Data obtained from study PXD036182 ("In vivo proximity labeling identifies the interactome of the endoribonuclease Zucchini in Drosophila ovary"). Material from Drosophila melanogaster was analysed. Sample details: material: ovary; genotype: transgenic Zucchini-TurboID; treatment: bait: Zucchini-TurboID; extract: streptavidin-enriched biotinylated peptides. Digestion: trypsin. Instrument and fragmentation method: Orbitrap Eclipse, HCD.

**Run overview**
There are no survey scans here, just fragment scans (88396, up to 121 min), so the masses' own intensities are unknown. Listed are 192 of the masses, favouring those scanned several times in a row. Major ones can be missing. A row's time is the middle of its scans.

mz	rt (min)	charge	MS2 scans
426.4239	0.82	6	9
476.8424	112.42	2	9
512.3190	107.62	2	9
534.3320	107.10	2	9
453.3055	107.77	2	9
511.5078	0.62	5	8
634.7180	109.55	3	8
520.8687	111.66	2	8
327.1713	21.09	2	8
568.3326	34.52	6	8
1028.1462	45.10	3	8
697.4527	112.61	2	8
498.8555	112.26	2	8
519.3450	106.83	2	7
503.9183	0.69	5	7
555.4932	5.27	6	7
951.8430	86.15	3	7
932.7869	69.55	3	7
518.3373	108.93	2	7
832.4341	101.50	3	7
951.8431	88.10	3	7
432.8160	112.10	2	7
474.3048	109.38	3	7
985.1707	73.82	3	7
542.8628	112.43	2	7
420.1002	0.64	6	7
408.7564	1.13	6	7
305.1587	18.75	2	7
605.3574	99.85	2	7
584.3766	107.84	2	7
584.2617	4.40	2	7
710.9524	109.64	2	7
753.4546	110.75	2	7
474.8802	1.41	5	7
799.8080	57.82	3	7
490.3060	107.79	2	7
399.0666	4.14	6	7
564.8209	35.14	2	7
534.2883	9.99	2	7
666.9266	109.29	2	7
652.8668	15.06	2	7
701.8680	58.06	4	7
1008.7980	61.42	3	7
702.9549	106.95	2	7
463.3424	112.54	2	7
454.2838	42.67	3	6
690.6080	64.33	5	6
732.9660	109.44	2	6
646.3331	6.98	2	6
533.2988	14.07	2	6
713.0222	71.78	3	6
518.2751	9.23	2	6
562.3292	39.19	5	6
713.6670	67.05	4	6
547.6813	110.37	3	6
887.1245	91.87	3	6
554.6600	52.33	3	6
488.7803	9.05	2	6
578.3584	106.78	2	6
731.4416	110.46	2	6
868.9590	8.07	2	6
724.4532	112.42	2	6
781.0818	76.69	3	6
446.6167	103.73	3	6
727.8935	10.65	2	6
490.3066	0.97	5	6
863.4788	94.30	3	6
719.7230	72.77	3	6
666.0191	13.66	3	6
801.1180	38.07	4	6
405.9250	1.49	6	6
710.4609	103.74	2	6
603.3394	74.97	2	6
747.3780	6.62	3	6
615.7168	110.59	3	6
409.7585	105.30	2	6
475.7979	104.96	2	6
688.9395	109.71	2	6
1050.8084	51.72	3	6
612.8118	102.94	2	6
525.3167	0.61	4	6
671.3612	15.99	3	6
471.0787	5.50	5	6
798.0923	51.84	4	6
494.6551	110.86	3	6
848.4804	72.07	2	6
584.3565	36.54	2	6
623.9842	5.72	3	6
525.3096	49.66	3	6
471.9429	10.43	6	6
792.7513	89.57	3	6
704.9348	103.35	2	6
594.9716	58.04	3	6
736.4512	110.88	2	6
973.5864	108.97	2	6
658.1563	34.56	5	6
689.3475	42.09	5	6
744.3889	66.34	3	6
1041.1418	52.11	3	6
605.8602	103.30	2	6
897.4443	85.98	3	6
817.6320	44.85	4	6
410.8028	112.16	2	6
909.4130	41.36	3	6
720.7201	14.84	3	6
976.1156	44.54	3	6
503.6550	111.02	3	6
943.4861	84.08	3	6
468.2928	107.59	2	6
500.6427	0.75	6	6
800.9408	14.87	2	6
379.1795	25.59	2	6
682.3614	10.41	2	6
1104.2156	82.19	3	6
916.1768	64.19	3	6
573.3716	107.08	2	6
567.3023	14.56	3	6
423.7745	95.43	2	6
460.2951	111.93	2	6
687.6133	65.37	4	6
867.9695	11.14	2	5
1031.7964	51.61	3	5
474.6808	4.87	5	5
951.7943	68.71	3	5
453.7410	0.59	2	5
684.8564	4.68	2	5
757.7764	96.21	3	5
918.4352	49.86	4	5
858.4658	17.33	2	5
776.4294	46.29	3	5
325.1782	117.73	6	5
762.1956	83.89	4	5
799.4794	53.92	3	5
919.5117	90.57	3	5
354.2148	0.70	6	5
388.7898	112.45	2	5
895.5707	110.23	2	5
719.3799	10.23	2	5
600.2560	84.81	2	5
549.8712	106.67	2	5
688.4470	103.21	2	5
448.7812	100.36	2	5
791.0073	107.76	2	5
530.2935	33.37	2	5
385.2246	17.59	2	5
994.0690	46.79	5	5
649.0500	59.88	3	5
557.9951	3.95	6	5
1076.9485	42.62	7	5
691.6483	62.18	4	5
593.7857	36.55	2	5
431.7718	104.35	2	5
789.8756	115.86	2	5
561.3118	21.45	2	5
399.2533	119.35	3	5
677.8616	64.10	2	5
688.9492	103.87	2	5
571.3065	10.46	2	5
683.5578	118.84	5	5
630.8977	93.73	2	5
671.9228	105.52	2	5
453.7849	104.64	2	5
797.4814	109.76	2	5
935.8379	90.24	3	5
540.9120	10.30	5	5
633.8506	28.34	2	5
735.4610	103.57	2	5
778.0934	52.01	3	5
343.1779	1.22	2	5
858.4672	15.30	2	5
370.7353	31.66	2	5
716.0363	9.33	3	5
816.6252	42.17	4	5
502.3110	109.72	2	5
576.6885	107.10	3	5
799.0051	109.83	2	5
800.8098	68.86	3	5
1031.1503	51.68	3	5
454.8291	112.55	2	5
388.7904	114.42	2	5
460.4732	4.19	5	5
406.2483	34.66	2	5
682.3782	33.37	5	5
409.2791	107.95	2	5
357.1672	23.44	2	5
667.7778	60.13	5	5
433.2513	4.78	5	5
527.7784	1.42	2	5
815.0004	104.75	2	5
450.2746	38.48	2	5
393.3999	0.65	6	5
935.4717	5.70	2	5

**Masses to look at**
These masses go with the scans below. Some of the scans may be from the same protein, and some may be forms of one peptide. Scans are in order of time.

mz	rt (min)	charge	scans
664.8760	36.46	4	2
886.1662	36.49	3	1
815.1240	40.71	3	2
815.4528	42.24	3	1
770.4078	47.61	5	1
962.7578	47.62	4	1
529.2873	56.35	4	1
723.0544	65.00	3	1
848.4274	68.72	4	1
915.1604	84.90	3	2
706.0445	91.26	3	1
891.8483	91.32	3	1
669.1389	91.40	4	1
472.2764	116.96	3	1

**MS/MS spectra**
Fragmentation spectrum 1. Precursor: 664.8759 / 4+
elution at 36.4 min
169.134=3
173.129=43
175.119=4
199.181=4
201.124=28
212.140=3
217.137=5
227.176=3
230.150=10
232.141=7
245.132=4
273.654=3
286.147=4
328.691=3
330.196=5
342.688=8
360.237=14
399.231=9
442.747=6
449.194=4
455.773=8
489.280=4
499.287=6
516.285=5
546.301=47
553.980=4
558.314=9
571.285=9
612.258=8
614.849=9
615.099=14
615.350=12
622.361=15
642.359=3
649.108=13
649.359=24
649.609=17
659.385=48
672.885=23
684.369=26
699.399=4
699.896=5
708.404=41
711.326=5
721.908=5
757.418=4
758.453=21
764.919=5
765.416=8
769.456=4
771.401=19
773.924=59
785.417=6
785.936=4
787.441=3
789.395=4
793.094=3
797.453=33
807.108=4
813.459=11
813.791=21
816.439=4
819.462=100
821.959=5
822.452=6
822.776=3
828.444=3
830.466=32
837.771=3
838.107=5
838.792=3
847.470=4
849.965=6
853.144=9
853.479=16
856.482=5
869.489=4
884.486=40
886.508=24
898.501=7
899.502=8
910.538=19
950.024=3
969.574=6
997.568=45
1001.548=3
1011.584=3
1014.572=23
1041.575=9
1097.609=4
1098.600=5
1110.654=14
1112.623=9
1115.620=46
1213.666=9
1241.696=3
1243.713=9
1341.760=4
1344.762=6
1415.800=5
Best hit: VTPSRTEIIIMATKTQQVLGEKGR (very strong, 99%)
Marked peaks: 173.129: a2; 175.119: y1; 199.181: internal II-CO; 201.124: b2; 212.140: internal TK-H2O; 217.137: internal IM-CO; 227.176: internal II; 230.150: internal TK; 232.141: y2; 245.132: internal IM; 273.654: y5 2+; 330.196: y6 2+; 360.237: y3; 442.747: b8 2+; 489.280: y4; 499.287: b9 2+; 516.285: y14 3+; 546.301: y5; 553.980: y15 3+; 558.314: y10 2+; 571.285: internal PSRTE; 614.849: y22 4+; 615.099: y22 4+ isotope; 615.350: y22 4+ 2nd isotope; 622.361: y11 2+; 642.359: b6; 659.385: y6; 672.885: y12 2+; 684.369: internal PSRTEI; 699.399: y13-H2O 2+; 699.896: y13-NH3 2+; 708.404: y13 2+; 758.453: y7; 764.919: y14-H2O 2+; 765.416: y14-NH3 2+; 771.401: b7; 773.924: y14 2+; 813.459: b15-NH3 2+; 819.462: y22 3+; 821.959: b15 2+; 830.466: y15 2+; 853.144: y23 3+; 853.479: y23 3+ isotope; 869.489: y8-NH3; 884.486: b8; 886.508: y8; 950.024: b17 2+; 969.574: a9; 997.568: b9; 1014.572: y9; 1097.609: y10-H2O; 1098.600: y10-NH3; 1110.654: b10; 1115.620: y10; 1241.696: b11; 1243.713: y11; 1344.762: y12; 1415.800: y13

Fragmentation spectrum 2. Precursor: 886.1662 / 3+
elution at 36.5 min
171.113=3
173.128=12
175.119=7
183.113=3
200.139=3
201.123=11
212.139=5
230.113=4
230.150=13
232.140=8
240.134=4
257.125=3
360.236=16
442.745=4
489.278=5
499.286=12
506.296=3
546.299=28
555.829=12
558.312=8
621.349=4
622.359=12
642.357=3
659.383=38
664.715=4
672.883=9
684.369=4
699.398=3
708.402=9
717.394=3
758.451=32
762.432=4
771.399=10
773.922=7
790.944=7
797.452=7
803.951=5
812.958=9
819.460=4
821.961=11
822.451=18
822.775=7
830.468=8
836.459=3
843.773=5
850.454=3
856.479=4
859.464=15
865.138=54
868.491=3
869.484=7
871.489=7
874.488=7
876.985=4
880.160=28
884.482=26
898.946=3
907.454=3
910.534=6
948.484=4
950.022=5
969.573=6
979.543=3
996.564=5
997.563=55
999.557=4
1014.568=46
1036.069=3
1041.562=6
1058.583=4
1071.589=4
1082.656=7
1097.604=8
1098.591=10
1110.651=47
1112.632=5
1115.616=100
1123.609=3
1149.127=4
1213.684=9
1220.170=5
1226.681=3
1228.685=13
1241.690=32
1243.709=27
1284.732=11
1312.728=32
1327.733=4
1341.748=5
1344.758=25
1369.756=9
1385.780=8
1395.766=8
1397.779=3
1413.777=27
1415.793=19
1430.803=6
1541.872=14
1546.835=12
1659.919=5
Same neutral mass as scan 1, in a different charge state and at about the same time. Recurring here: scan 1's y11 2+, y12, y12 2+, y13, y13 2+, y14 2+, y15 2+ and y22 3+.
Best hit: VTPSRTEIIIMATKTQQVLGEKGR (very strong, 99%)
Marked peaks: 171.113: internal LG; 173.128: a2; 175.119: y1; 183.113: b2-H2O; 201.123: b2; 212.139: internal TK-H2O; 230.113: internal TQ; 230.150: internal TK; 232.140: y2; 257.125: internal QQ; 360.236: y3; 442.745: b8 2+; 489.278: y4; 499.286: b9 2+; 546.299: y5; 555.829: b10 2+; 558.312: y10 2+; 621.349: b11 2+; 622.359: y11 2+; 642.357: b6; 659.383: y6; 672.883: y12 2+; 684.369: internal PSRTEI; 699.398: y13-H2O 2+; 708.402: y13 2+; 758.451: y7; 762.432: b14-H2O 2+; 771.399: b7; 773.922: y14 2+; 812.958: b15-H2O 2+; 819.460: y22 3+; 821.961: b15 2+; 830.468: y15 2+; 868.491: y8-H2O; 869.484: y8-NH3; 876.985: b16-H2O 2+; 880.160: precursor-H2O 3+; 884.482: b8; 950.022: b17 2+; 969.573: a9; 996.564: y9-H2O; 997.563: b9; 999.557: b18 2+; 1014.568: y9; 1058.583: y19 2+; 1082.656: a10; 1097.604: y10-H2O; 1098.591: y10-NH3; 1110.651: b10; 1115.616: y10; 1149.127: b21 2+; 1220.170: y22-NH3 2+; 1226.681: y11-NH3; 1228.685: y22 2+; 1241.690: b11; 1243.709: y11; 1284.732: a12; 1312.728: b12; 1327.733: y12-NH3; 1344.758: y12; 1385.780: a13; 1395.766: b13-H2O; 1397.779: y13-H2O; 1413.777: b13; 1415.793: y13; 1541.872: b14; 1546.835: y14; 1659.919: y15

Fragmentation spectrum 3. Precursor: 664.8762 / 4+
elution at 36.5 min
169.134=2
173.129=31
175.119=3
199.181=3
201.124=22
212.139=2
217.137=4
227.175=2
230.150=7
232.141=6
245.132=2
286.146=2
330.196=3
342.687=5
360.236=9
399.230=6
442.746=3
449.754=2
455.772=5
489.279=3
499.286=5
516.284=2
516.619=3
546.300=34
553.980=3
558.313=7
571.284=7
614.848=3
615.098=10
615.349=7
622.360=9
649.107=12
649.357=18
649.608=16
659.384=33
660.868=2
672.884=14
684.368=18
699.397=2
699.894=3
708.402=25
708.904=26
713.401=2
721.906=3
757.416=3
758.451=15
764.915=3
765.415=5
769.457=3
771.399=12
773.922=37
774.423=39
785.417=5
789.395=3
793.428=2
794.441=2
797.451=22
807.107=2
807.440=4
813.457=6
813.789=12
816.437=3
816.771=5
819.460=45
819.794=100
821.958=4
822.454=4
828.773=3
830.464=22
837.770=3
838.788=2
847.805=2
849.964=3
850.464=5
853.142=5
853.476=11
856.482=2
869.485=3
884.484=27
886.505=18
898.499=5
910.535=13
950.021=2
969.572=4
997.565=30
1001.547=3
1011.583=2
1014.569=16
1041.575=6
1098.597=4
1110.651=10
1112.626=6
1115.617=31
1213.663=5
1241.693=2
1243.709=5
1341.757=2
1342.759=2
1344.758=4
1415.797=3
Same neutral mass as scan 2, at another charge and at about the same time. Recurring here: scan 2's y11 2+, y12, y12 2+, y13, y13 2+, y14 2+, y15 2+ and y22 3+.
Best hit: VTPSRTEIIIMATKTQQVLGEKGR (very strong, 99%)
Marked peaks: 173.129: a2; 175.119: y1; 199.181: internal II-CO; 201.124: b2; 212.139: internal TK-H2O; 217.137: internal IM-CO; 227.175: internal II; 230.150: internal TK; 232.141: y2; 245.132: internal IM; 330.196: y6 2+; 360.236: y3; 442.746: b8 2+; 489.279: y4; 499.286: b9 2+; 516.284: y14 3+; 516.619: y14 3+ isotope; 546.300: y5; 553.980: y15 3+; 558.313: y10 2+; 571.284: internal PSRTE; 614.848: y22 4+; 615.098: y22 4+ isotope; 615.349: y22 4+ 2nd isotope; 622.360: y11 2+; 659.384: y6; 672.884: y12 2+; 684.368: internal PSRTEI; 699.397: y13-H2O 2+; 699.894: y13-NH3 2+; 708.402: y13 2+; 708.904: y13 2+ isotope; 758.451: y7; 764.915: y14-H2O 2+; 765.415: y14-NH3 2+; 771.399: b7; 773.922: y14 2+; 774.423: y14 2+ isotope; 813.457: b15-NH3 2+; 819.460: y22 3+; 819.794: y22 3+ isotope; 821.958: b15 2+; 822.454: b15 2+ isotope; 830.464: y15 2+; 853.142: y23 3+; 853.476: y23 3+ isotope; 869.485: y8-NH3; 884.484: b8; 886.505: y8; 950.021: b17 2+; 969.572: a9; 997.565: b9; 1014.569: y9; 1098.597: y10-NH3; 1110.651: b10; 1115.617: y10; 1241.693: b11; 1243.709: y11; 1344.758: y12; 1415.797: y13

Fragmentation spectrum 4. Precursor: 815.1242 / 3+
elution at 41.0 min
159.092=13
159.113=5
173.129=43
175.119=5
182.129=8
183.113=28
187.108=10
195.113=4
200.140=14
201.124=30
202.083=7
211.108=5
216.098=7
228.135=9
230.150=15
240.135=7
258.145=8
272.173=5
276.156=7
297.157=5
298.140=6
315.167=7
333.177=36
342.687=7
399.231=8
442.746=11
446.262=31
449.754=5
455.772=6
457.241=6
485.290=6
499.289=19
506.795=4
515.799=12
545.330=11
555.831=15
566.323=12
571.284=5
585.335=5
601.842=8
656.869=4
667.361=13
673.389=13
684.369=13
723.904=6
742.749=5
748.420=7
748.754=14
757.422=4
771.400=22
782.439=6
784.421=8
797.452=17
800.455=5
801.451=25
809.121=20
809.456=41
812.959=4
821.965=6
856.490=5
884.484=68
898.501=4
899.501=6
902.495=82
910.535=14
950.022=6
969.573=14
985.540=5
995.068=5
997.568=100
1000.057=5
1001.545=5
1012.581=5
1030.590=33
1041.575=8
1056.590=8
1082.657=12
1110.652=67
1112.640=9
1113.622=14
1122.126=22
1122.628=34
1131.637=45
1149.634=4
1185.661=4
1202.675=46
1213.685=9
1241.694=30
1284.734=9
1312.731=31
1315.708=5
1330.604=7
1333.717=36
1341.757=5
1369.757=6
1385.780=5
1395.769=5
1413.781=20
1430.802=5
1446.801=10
Compared with scan 1, this peptide measures about 213.12 Da lighter. Recurring here: that scan's b8, b8 2+, b9, b9 2+, b10, b11, b15 2+ and b17 2+. Shifted by that mass: that scan's y4 to 276.156 (y2 here), y5 to 333.177 (y3 here), y6 to 446.262 (y4 here), y7 to 545.330 (y5 here), y8 to 673.389 (y6 here).
Best hit: VTPSRTEIIIMATKTQQVLGEK (very strong, 99%)
Marked peaks: 173.129: a2; 183.113: b2-H2O; 200.140: internal QV-CO; 201.124: b2; 228.135: internal QV; 230.150: internal TK; 258.145: y2-H2O; 276.156: y2; 315.167: y3-H2O; 333.177: y3; 442.746: b8 2+; 446.262: y4; 457.241: internal TQQV; 499.289: b9 2+; 506.795: y9-H2O 2+; 515.799: y9 2+; 545.330: y5; 555.831: b10 2+; 566.323: y10 2+; 571.284: internal PSRTE; 601.842: y11 2+; 656.869: b12 2+; 667.361: y12 2+; 673.389: y6; 684.369: internal PSRTEI; 723.904: y13 2+; 748.420: y20 3+; 748.754: y20 3+ isotope; 771.400: b7; 784.421: y7-NH3; 801.451: y7; 809.121: precursor-H2O 3+; 809.456: precursor-NH3 3+; 812.959: b15-H2O 2+; 821.965: b15 2+; 856.490: a8; 884.484: b8; 902.495: y8; 950.022: b17 2+; 969.573: a9; 997.568: b9; 1012.581: y9-H2O; 1030.590: y9; 1082.657: a10; 1110.652: b10; 1113.622: y10-H2O; 1122.126: y20 2+; 1122.628: y20 2+ isotope; 1131.637: y10; 1202.675: y11; 1241.694: b11; 1284.734: a12; 1312.731: b12; 1315.708: y12-H2O; 1333.717: y12; 1385.780: a13; 1395.769: b13-H2O; 1413.781: b13; 1446.801: y13

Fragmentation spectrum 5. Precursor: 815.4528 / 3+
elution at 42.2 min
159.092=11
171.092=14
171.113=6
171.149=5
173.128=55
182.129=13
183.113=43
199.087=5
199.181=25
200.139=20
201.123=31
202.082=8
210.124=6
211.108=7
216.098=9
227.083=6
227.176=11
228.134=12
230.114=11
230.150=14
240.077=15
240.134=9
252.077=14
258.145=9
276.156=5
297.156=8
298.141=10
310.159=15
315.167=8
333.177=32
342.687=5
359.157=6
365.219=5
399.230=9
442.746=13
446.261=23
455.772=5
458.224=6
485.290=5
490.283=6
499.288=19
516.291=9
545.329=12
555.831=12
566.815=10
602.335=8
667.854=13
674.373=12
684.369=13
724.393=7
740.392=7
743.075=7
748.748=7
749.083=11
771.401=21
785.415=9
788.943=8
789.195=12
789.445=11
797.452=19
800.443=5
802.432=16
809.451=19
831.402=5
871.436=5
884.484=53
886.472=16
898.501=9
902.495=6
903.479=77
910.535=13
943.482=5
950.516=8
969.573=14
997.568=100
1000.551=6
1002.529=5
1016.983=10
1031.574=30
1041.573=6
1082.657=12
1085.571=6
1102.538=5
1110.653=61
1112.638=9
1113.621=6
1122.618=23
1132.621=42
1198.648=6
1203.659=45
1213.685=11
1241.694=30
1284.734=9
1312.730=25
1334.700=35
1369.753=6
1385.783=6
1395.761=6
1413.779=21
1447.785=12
Compared with scan 4, the neutral mass is about 0.99 Da heavier. Recurring here: that scan's b10 2+, b11, b12, b13, y2, y3, y4 and y5. Shifted by that mass, divided by the ion's charge: that scan's b17 2+ to 950.516, y6 to 674.373, y7 to 802.432, y8 to 903.479, y9 to 1031.574.
Best hit: VTPSRTEIIIMATKTQQ(deam)VLGEK (strong, 90%); alternatively VTPSRTEIIIMATKTQ(deam)QVLGEK (very weak, 10%)
The peaks do not settle the modification site.
Marked peaks, taking the likeliest candidate: 171.113: internal LG; 173.128: a2; 183.113: b2-H2O; 199.181: internal II-CO; 201.123: b2; 227.176: internal II; 230.114: internal TQ; 230.150: internal TK; 258.145: y2-H2O; 276.156: y2; 315.167: y3-H2O; 333.177: y3; 359.157: internal TQQ(deam); 442.746: b8 2+; 446.261: y4; 458.224: internal TQQ(deam)V; 490.283: b9-H2O 2+; 499.288: b9 2+; 516.291: y9 2+; 545.329: y5; 555.831: b10 2+; 566.815: y10 2+; 602.335: y11 2+; 667.854: y12 2+; 674.373: y6; 684.369: internal PSRTEI; 724.393: y13 2+; 748.748: y20 3+; 749.083: y20 3+ isotope; 771.401: b7; 802.432: y7; 809.451: precursor-H2O 3+; 884.484: b8; 903.479: y8; 950.516: b17 2+; 969.573: a9; 997.568: b9; 1031.574: y9; 1082.657: a10; 1110.653: b10; 1113.621: y20-H2O 2+; 1122.618: y20 2+; 1132.621: y10; 1203.659: y11; 1241.694: b11; 1284.734: a12; 1312.730: b12; 1334.700: y12; 1385.783: a13; 1395.761: b13-H2O; 1413.779: b13; 1447.785: y13

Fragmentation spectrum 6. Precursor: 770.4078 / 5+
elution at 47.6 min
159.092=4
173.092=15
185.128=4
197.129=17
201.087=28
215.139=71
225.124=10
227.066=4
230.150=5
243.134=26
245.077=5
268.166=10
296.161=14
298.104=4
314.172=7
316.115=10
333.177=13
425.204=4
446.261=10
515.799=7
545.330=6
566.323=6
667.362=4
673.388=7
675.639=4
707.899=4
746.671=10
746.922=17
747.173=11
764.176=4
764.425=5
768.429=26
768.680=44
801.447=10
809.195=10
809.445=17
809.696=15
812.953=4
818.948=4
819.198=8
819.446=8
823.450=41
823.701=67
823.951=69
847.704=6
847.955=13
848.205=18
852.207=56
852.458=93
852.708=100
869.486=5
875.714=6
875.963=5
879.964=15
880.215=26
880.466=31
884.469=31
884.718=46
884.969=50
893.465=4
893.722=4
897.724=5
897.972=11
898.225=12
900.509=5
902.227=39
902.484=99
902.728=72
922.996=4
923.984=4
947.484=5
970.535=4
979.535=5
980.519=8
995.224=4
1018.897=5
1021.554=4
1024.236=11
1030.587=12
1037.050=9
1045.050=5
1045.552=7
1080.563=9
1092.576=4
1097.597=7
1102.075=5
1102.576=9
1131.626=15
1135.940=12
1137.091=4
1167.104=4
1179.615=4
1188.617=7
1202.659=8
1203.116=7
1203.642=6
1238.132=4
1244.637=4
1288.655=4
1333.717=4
Compared with scan 4, this peptide measures about 1404.65 Da heavier. The peaks in common include that scan's y5, y6, y7, y9, y9 2+, y10 2+, y12 and y12 2+.
Best hit: ELAEDGYSGVEVRVTPSRTEIIIMATKTQQVLGEK (strong, 90%)
Marked peaks: 215.139: a2; 225.124: b2-H2O; 243.134: b2; 296.161: b3-H2O; 298.104: internal AED-H2O; 314.172: b3; 316.115: internal AED; 333.177: y3; 425.204: b4-H2O; 446.261: y4; 515.799: y9 2+; 545.330: y5; 566.323: y10 2+; 667.362: y12 2+; 673.388: y6; 801.447: y7; 995.224: y27 3+; 1024.236: y28 3+; 1030.587: y9; 1097.597: y30 3+; 1135.940: y31 3+; 1333.717: y12

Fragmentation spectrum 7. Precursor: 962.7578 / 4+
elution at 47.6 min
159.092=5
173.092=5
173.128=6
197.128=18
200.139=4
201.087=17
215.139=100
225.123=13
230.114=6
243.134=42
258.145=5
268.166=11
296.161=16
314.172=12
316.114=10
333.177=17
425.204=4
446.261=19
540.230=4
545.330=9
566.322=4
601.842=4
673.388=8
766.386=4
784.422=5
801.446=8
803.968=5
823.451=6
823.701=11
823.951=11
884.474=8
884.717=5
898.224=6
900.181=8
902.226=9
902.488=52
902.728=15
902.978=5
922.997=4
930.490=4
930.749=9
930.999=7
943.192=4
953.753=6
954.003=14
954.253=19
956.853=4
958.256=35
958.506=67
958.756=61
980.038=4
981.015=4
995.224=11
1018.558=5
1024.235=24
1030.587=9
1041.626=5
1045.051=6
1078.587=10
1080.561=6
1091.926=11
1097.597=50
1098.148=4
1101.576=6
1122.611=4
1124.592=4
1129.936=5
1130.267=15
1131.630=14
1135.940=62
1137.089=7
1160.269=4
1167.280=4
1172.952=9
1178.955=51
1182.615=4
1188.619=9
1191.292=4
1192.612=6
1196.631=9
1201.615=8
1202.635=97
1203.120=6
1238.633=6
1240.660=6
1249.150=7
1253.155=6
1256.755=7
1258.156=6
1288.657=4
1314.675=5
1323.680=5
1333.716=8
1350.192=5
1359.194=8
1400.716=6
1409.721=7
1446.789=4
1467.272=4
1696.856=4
The same neutral mass as scan 6, at another charge and at about the same time. Recurring here: that scan's y7, y9, y10 2+, y12, y27 3+, y28 3+, y30 3+ and y31 3+.
Best hit: ELAEDGYSGVEVRVTPSRTEIIIMATKTQQVLGEK (very strong, 99%)
Marked peaks: 173.092: internal AT; 201.087: internal AE; 215.139: a2; 225.123: b2-H2O; 230.114: internal TQ; 243.134: b2; 258.145: y2-H2O; 296.161: b3-H2O; 314.172: b3; 316.114: internal AED; 333.177: y3; 425.204: b4-H2O; 446.261: y4; 540.230: b5-H2O; 545.330: y5; 566.322: y10 2+; 601.842: y11 2+; 673.388: y6; 784.422: y7-NH3; 801.446: y7; 900.181: y24 3+; 902.226: y33 4+; 902.488: y8; 943.192: y25 3+; 958.256: precursor-H2O 4+; 958.506: precursor-NH3 4+; 958.756: precursor-NH3 4+ isotope; 995.224: y27 3+; 1024.235: y28 3+; 1030.587: y9; 1078.587: y29 3+; 1097.597: y30 3+; 1131.630: y10; 1135.940: y31 3+; 1178.955: y32 3+; 1192.612: b22-H2O 2+; 1201.615: b22 2+; 1202.635: y33 3+; 1249.150: b23-H2O 2+; 1258.156: b23 2+; 1314.675: b24-H2O 2+; 1323.680: b24 2+; 1333.716: y12; 1350.192: b25-H2O 2+; 1359.194: b25 2+; 1400.716: b26-H2O 2+; 1409.721: b26 2+; 1446.789: y13

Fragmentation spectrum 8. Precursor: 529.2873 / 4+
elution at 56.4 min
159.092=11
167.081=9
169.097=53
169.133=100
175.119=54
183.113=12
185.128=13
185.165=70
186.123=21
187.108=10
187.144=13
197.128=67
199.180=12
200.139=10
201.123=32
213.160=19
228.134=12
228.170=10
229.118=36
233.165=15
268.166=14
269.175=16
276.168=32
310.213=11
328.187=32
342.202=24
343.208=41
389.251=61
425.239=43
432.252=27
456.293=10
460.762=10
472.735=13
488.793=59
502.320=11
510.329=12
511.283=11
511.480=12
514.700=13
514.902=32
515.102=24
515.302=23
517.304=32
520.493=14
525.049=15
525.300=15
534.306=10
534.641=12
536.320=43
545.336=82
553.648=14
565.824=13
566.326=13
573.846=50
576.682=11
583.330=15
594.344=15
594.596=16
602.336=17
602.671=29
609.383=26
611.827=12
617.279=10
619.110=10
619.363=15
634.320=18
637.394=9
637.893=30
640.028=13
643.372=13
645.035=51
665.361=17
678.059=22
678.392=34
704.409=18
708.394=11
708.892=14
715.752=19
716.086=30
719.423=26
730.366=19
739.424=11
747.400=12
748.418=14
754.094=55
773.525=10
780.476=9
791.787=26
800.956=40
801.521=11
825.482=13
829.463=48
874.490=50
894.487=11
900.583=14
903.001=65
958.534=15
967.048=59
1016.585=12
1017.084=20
Best hit: KFVSDGIFKAELNEFLTR (strong, 90%)
Marked peaks: 175.119: y1; 186.123: y3-H2O 2+; 276.168: b2; 389.251: y3; 536.320: y4; 611.827: b11 2+; 634.320: b6; 665.361: y5; 747.400: b7

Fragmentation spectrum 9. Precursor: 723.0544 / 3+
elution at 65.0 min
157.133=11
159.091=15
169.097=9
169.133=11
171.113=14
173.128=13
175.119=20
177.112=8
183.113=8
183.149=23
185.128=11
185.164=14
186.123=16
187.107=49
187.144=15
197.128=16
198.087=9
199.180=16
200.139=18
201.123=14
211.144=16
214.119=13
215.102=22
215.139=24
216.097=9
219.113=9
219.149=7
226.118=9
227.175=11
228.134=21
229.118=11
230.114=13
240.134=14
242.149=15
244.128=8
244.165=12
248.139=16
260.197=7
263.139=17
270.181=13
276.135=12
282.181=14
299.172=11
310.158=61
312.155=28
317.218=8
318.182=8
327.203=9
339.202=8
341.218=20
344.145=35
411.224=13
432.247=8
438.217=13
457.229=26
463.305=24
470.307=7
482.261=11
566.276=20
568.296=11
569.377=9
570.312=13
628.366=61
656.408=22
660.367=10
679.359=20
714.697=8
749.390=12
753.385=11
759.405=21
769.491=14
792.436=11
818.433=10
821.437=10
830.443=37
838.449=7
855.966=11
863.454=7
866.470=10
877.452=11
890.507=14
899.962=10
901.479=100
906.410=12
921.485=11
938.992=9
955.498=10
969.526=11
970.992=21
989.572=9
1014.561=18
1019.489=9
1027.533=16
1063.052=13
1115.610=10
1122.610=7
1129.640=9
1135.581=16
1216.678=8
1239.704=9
Best hit: DVELLQK(bio)TIAAMPVDVAK (strong, 90%)
Marked peaks: 187.107: a2; 200.139: y2-H2O; 201.123: y2-NH3; 215.102: b2; 312.155: internal PVD; 317.218: y3; 344.145: b3; 411.224: internal PVDV; 432.247: y4; 457.229: b4; 482.261: internal PVDVA; 568.296: b8-H2O 2+; 570.312: b5; 628.366: y6; 759.405: y7; 830.443: y8; 855.966: y14 2+; 901.479: y9; 1014.561: y10; 1115.610: y11; 1135.581: b8-H2O

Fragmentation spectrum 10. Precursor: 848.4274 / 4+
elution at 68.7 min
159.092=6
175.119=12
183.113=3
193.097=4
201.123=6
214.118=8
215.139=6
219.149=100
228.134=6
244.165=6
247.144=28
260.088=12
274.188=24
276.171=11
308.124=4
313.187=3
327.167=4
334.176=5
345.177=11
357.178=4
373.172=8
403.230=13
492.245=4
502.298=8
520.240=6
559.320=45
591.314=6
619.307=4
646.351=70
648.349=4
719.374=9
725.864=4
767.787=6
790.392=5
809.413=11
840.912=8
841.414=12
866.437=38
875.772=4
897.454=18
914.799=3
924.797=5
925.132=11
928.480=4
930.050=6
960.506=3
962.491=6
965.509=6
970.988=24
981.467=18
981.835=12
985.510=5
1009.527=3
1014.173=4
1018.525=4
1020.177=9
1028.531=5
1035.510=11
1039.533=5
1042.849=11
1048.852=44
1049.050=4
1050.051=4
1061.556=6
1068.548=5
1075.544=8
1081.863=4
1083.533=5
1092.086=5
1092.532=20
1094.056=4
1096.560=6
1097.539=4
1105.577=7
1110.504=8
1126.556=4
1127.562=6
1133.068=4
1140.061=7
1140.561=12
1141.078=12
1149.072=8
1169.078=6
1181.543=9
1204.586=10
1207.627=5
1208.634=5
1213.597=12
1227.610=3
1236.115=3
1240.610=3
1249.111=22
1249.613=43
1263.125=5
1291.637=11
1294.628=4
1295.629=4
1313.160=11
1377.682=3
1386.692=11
Best hit: FVSDGIFKAELNEFLTRELAEDGYSGVEVR (very strong, 99%)
Marked peaks: 175.119: y1; 215.139: internal LT; 219.149: a2; 228.134: internal LN; 247.144: b2; 260.088: internal SDG; 274.188: y2; 276.171: internal FK; 308.124: internal GYS; 334.176: b3; 357.178: internal ELN; 373.172: internal SDGI; 403.230: y3; 502.298: y4; 559.320: y5; 591.314: a6; 619.307: b6; 646.351: y6; 725.864: b13 2+; 790.392: y14 2+; 809.413: y7; 840.912: y15 2+; 841.414: y15 2+ isotope; 866.437: y8; 875.772: y23 3+; 897.454: y16 2+; 924.797: y24 3+; 925.132: y24 3+ isotope; 962.491: y25 3+; 965.509: b9; 970.988: y17 2+; 981.467: y9; 1035.510: y18 2+; 1048.852: y28 3+; 1083.533: y19-H2O 2+; 1092.532: y19 2+; 1105.577: b19 2+; 1110.504: y10; 1140.061: y20-H2O 2+; 1140.561: y20-NH3 2+; 1149.072: y20 2+; 1181.543: y11; 1204.586: y21-H2O 2+; 1207.627: b11; 1208.634: b11 isotope; 1213.597: y21 2+; 1240.610: y22-NH3 2+; 1249.111: y22 2+; 1249.613: y22 2+ isotope; 1263.125: b22 2+; 1291.637: b23 2+; 1294.628: y12; 1295.629: y12 isotope; 1313.160: y23 2+; 1377.682: y24-H2O 2+; 1386.692: y24 2+

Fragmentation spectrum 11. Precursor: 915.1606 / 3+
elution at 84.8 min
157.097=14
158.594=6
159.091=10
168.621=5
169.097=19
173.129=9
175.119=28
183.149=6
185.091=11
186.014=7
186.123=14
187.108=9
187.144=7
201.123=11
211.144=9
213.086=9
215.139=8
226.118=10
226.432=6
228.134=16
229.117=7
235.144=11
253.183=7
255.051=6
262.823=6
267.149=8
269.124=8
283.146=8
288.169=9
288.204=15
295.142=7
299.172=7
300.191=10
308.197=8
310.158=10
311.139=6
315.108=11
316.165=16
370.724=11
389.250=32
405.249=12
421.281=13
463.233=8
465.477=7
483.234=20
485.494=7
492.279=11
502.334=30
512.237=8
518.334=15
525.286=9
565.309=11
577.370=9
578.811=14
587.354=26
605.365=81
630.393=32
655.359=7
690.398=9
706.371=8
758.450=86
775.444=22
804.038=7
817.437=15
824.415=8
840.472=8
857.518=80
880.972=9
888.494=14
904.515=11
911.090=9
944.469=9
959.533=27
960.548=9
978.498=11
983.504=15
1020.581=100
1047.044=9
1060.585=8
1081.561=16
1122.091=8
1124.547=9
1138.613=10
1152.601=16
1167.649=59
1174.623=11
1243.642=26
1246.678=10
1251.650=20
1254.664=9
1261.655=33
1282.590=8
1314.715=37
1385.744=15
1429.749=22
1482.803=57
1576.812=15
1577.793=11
Best hit: SPPPLLPWAQSSPAFFYVQQITLR (very strong, 99%)
Marked peaks: 157.097: a2; 159.091: imm. W; 169.097: internal PA; 175.119: y1; 183.149: internal PL-CO; 185.091: b2; 186.123: y3-H2O 2+; 187.144: internal IT-CO; 211.144: internal PL; 215.139: internal IT; 228.134: internal VQ; 267.149: internal FF-CO; 288.204: y2; 295.142: internal FF; 308.197: internal PPL; 311.139: internal FY; 316.165: internal PAF; 370.724: y6-H2O 2+; 389.250: y3; 405.249: internal PPPL; 421.281: internal PPLL; 463.233: internal PAFF; 483.234: internal PWAQ; 492.279: b5; 502.334: y4; 518.334: internal PPPLL; 577.370: a6; 587.354: b6-H2O; 605.365: b6; 630.393: y5; 758.450: y6; 857.518: y7; 888.494: b8; 959.533: b9; 1020.581: y8; 1167.649: y9; 1174.623: b11; 1243.642: b12-H2O; 1261.655: b12; 1314.715: y10; 1385.744: y11; 1429.749: b14; 1482.803: y12; 1576.812: b15

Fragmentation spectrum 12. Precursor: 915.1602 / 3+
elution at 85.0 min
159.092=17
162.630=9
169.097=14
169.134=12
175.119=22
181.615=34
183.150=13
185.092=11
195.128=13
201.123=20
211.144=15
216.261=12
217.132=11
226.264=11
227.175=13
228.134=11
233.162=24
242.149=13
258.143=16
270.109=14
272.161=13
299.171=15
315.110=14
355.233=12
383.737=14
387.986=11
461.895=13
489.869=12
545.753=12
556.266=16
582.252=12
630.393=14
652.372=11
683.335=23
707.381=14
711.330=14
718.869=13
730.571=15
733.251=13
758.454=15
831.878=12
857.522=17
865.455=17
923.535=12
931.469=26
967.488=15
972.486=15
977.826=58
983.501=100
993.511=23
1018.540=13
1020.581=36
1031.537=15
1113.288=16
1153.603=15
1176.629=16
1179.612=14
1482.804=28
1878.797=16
Same precursor as scan 11 and at about the same time. Shared peaks include scan 11's b2, y1, y5, y6, y7, y8 and y12.
Best hit: SPPPLLPWAQSSPAFFYVQQITLR (strong, 90%)
Marked peaks: 159.092: imm. W; 175.119: y1; 185.092: b2; 195.128: y3 2+; 630.393: y5; 758.454: y6; 857.522: y7; 1020.581: y8; 1482.804: y12

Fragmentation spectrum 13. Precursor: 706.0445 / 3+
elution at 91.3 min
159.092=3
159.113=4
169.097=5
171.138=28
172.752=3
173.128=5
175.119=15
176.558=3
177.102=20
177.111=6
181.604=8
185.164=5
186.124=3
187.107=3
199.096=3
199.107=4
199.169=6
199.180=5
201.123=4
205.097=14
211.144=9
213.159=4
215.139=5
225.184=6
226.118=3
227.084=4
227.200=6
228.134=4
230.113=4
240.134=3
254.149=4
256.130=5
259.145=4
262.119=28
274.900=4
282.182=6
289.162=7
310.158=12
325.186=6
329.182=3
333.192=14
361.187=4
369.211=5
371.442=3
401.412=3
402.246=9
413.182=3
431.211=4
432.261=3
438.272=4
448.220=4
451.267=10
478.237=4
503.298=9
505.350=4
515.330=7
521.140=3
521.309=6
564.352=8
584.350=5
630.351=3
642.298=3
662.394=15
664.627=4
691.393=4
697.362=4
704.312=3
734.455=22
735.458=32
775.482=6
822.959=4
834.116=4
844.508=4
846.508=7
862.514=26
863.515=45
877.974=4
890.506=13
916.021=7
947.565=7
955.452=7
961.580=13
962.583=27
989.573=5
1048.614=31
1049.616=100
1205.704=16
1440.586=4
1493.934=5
Best hit: SAPLFSFSFGQTAIFLIGGR (strong, 90%)
Marked peaks: 175.119: y1; 228.134: a3; 256.130: b3; 289.162: y3; 369.211: b4; 402.246: y4; 515.330: y5; 662.394: y6; 775.482: y7; 947.565: y9
Probably co-isolated: GFGVSVQGIIIYR, 2+, precursor 704.90. Ions: 205.097: b2; 262.119: b3; 361.187: b4; 448.220: b5; 451.267: y3; 564.352: y4; 734.455: y6; 862.514: y7; 961.580: y8; 1048.614: y9

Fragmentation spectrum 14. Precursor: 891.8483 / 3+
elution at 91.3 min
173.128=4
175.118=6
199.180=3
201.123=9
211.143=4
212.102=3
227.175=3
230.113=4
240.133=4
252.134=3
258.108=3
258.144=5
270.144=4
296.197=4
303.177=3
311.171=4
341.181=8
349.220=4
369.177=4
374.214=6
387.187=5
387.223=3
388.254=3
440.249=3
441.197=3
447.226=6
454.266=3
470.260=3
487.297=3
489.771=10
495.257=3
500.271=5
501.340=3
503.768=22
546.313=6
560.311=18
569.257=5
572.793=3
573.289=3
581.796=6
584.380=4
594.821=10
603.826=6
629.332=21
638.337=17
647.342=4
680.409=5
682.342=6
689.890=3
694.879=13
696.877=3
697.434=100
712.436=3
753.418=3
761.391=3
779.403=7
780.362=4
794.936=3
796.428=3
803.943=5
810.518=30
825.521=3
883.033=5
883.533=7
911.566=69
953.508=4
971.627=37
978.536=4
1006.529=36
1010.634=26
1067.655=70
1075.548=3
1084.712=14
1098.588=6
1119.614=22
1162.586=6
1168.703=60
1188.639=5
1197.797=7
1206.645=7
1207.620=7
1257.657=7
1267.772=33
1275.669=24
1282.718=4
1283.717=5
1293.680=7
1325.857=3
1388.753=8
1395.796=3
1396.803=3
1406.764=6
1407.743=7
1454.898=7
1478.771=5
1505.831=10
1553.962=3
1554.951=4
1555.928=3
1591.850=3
Best hit: ILDNHSVNLISSIVTGVTIPLLAQR (very strong, 99%)
Marked peaks: 173.128: internal IS-CO; 175.118: y1; 199.180: a2; 201.123: internal IS; 211.143: internal IP; 227.175: b2; 240.133: internal VTG-H2O; 258.144: internal VTG; 303.177: y2; 349.220: y6 2+; 374.214: y3; 387.223: internal SSIV; 447.226: b8 2+; 487.297: y4; 495.257: b9-NH3 2+; 503.768: b9 2+; 560.311: b10 2+; 594.821: b11-H2O 2+; 603.826: b11 2+; 638.337: b12-H2O 2+; 647.342: b12 2+; 680.409: y6-NH3; 694.879: b13-H2O 2+; 697.434: y6; 753.418: b14 2+; 761.391: b7-H2O; 779.403: b7; 794.936: b15-H2O 2+; 803.943: b15 2+; 810.518: y7; 911.566: y8; 978.536: a9; 1006.529: b9; 1010.634: y9; 1067.655: y10; 1119.614: b10; 1168.703: y11; 1188.639: b11-H2O; 1206.645: b11; 1267.772: y12; 1275.669: b12-H2O; 1293.680: b12; 1388.753: b13-H2O; 1406.764: b13; 1505.831: b14

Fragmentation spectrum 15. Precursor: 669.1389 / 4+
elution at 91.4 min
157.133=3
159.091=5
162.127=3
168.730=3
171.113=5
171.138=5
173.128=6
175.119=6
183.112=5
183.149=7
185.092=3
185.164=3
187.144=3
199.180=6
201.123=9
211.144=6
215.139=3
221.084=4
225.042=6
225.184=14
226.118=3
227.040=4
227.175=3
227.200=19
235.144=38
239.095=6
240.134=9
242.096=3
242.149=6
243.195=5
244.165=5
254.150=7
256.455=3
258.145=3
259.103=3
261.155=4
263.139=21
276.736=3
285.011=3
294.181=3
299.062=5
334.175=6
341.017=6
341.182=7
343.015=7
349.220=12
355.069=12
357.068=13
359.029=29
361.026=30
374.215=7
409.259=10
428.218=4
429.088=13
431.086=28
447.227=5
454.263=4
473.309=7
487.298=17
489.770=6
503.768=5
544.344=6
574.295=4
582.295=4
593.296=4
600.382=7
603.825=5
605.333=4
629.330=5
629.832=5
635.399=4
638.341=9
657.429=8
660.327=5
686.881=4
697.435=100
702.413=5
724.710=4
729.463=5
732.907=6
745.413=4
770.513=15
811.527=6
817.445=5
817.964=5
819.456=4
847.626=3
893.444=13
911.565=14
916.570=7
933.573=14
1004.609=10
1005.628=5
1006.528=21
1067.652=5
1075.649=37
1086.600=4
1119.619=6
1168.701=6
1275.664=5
Same neutral mass as scan 14, in a different charge state and at about the same time. Shared peaks include scan 14's y1, y3, y4, y6, y6 2+, y8, y10 and y11.
Best hit: ILDNHSVNLISSIVTGVTIPLLAQR (very strong, 99%)
Marked peaks: 175.119: y1; 199.180: a2; 227.175: b2; 240.134: internal VTG-H2O; 258.145: internal VTG; 349.220: y6 2+; 374.215: y3; 447.227: b8 2+; 487.298: y4; 503.768: b9 2+; 593.296: b5; 600.382: y5; 603.825: b11 2+; 638.341: b12-H2O 2+; 697.435: y6; 893.444: b8; 911.565: y8; 1006.528: b9; 1067.652: y10; 1119.619: b10; 1168.701: y11; 1275.664: b12-H2O
Probably co-isolated: YVAAYLLAVLGGK, 2+, precursor 669.39. Ions: 261.155: y3; 263.139: b2; 334.175: b3; 473.309: y5; 544.344: y6; 657.429: y7; 770.513: y8; 933.573: y9; 1004.609: y10; 1075.649: y11

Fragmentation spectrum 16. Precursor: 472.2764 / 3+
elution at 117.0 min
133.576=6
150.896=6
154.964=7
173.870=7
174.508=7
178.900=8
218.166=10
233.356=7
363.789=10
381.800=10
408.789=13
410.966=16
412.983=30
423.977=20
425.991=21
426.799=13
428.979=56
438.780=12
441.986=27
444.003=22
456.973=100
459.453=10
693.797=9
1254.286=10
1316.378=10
Best hit: unassigned

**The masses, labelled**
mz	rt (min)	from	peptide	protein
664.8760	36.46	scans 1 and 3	VTPSRTEIIIMATKTQQVLGEKGR	RpS3
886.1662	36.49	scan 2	VTPSRTEIIIMATKTQQVLGEKGR	RpS3
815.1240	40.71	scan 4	VTPSRTEIIIMATKTQQVLGEK	RpS3
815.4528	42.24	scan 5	VTPSRTEIIIMATKTQQ(deam)VLGEK (site uncertain)	RpS3
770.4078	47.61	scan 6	ELAEDGYSGVEVRVTPSRTEIIIMATKTQQVLGEK	RpS3
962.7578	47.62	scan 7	ELAEDGYSGVEVRVTPSRTEIIIMATKTQQVLGEK	RpS3
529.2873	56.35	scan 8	KFVSDGIFKAELNEFLTR	RpS3
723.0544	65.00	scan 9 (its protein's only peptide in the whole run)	DVELLQK(bio)TIAAMPVDVAK	Cdc37 (rests on one peptide)
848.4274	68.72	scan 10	FVSDGIFKAELNEFLTRELAEDGYSGVEVR	RpS3
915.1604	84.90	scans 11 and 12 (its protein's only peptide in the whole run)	SPPPLLPWAQSSPAFFYVQQITLR	SCAP (rests on one peptide)
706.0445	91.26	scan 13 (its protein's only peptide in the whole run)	SAPLFSFSFGQTAIFLIGGR	AlkB (rests on one peptide)
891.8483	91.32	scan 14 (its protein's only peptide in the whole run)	ILDNHSVNLISSIVTGVTIPLLAQR	Transmembrane protein 19 (Q6AWL9) (rests on one peptide)
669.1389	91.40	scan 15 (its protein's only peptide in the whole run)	ILDNHSVNLISSIVTGVTIPLLAQR	Transmembrane protein 19 (Q6AWL9) (rests on one peptide)
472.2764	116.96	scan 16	unassigned	-

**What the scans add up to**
- Scans 1, 2, 3, 4, 5, 6, 7, 8 and 10: 5 peptides of Small ribosomal subunit protein uS3 (RpS3, Q06559). These scans cover residues 12-66 of its 246 residues.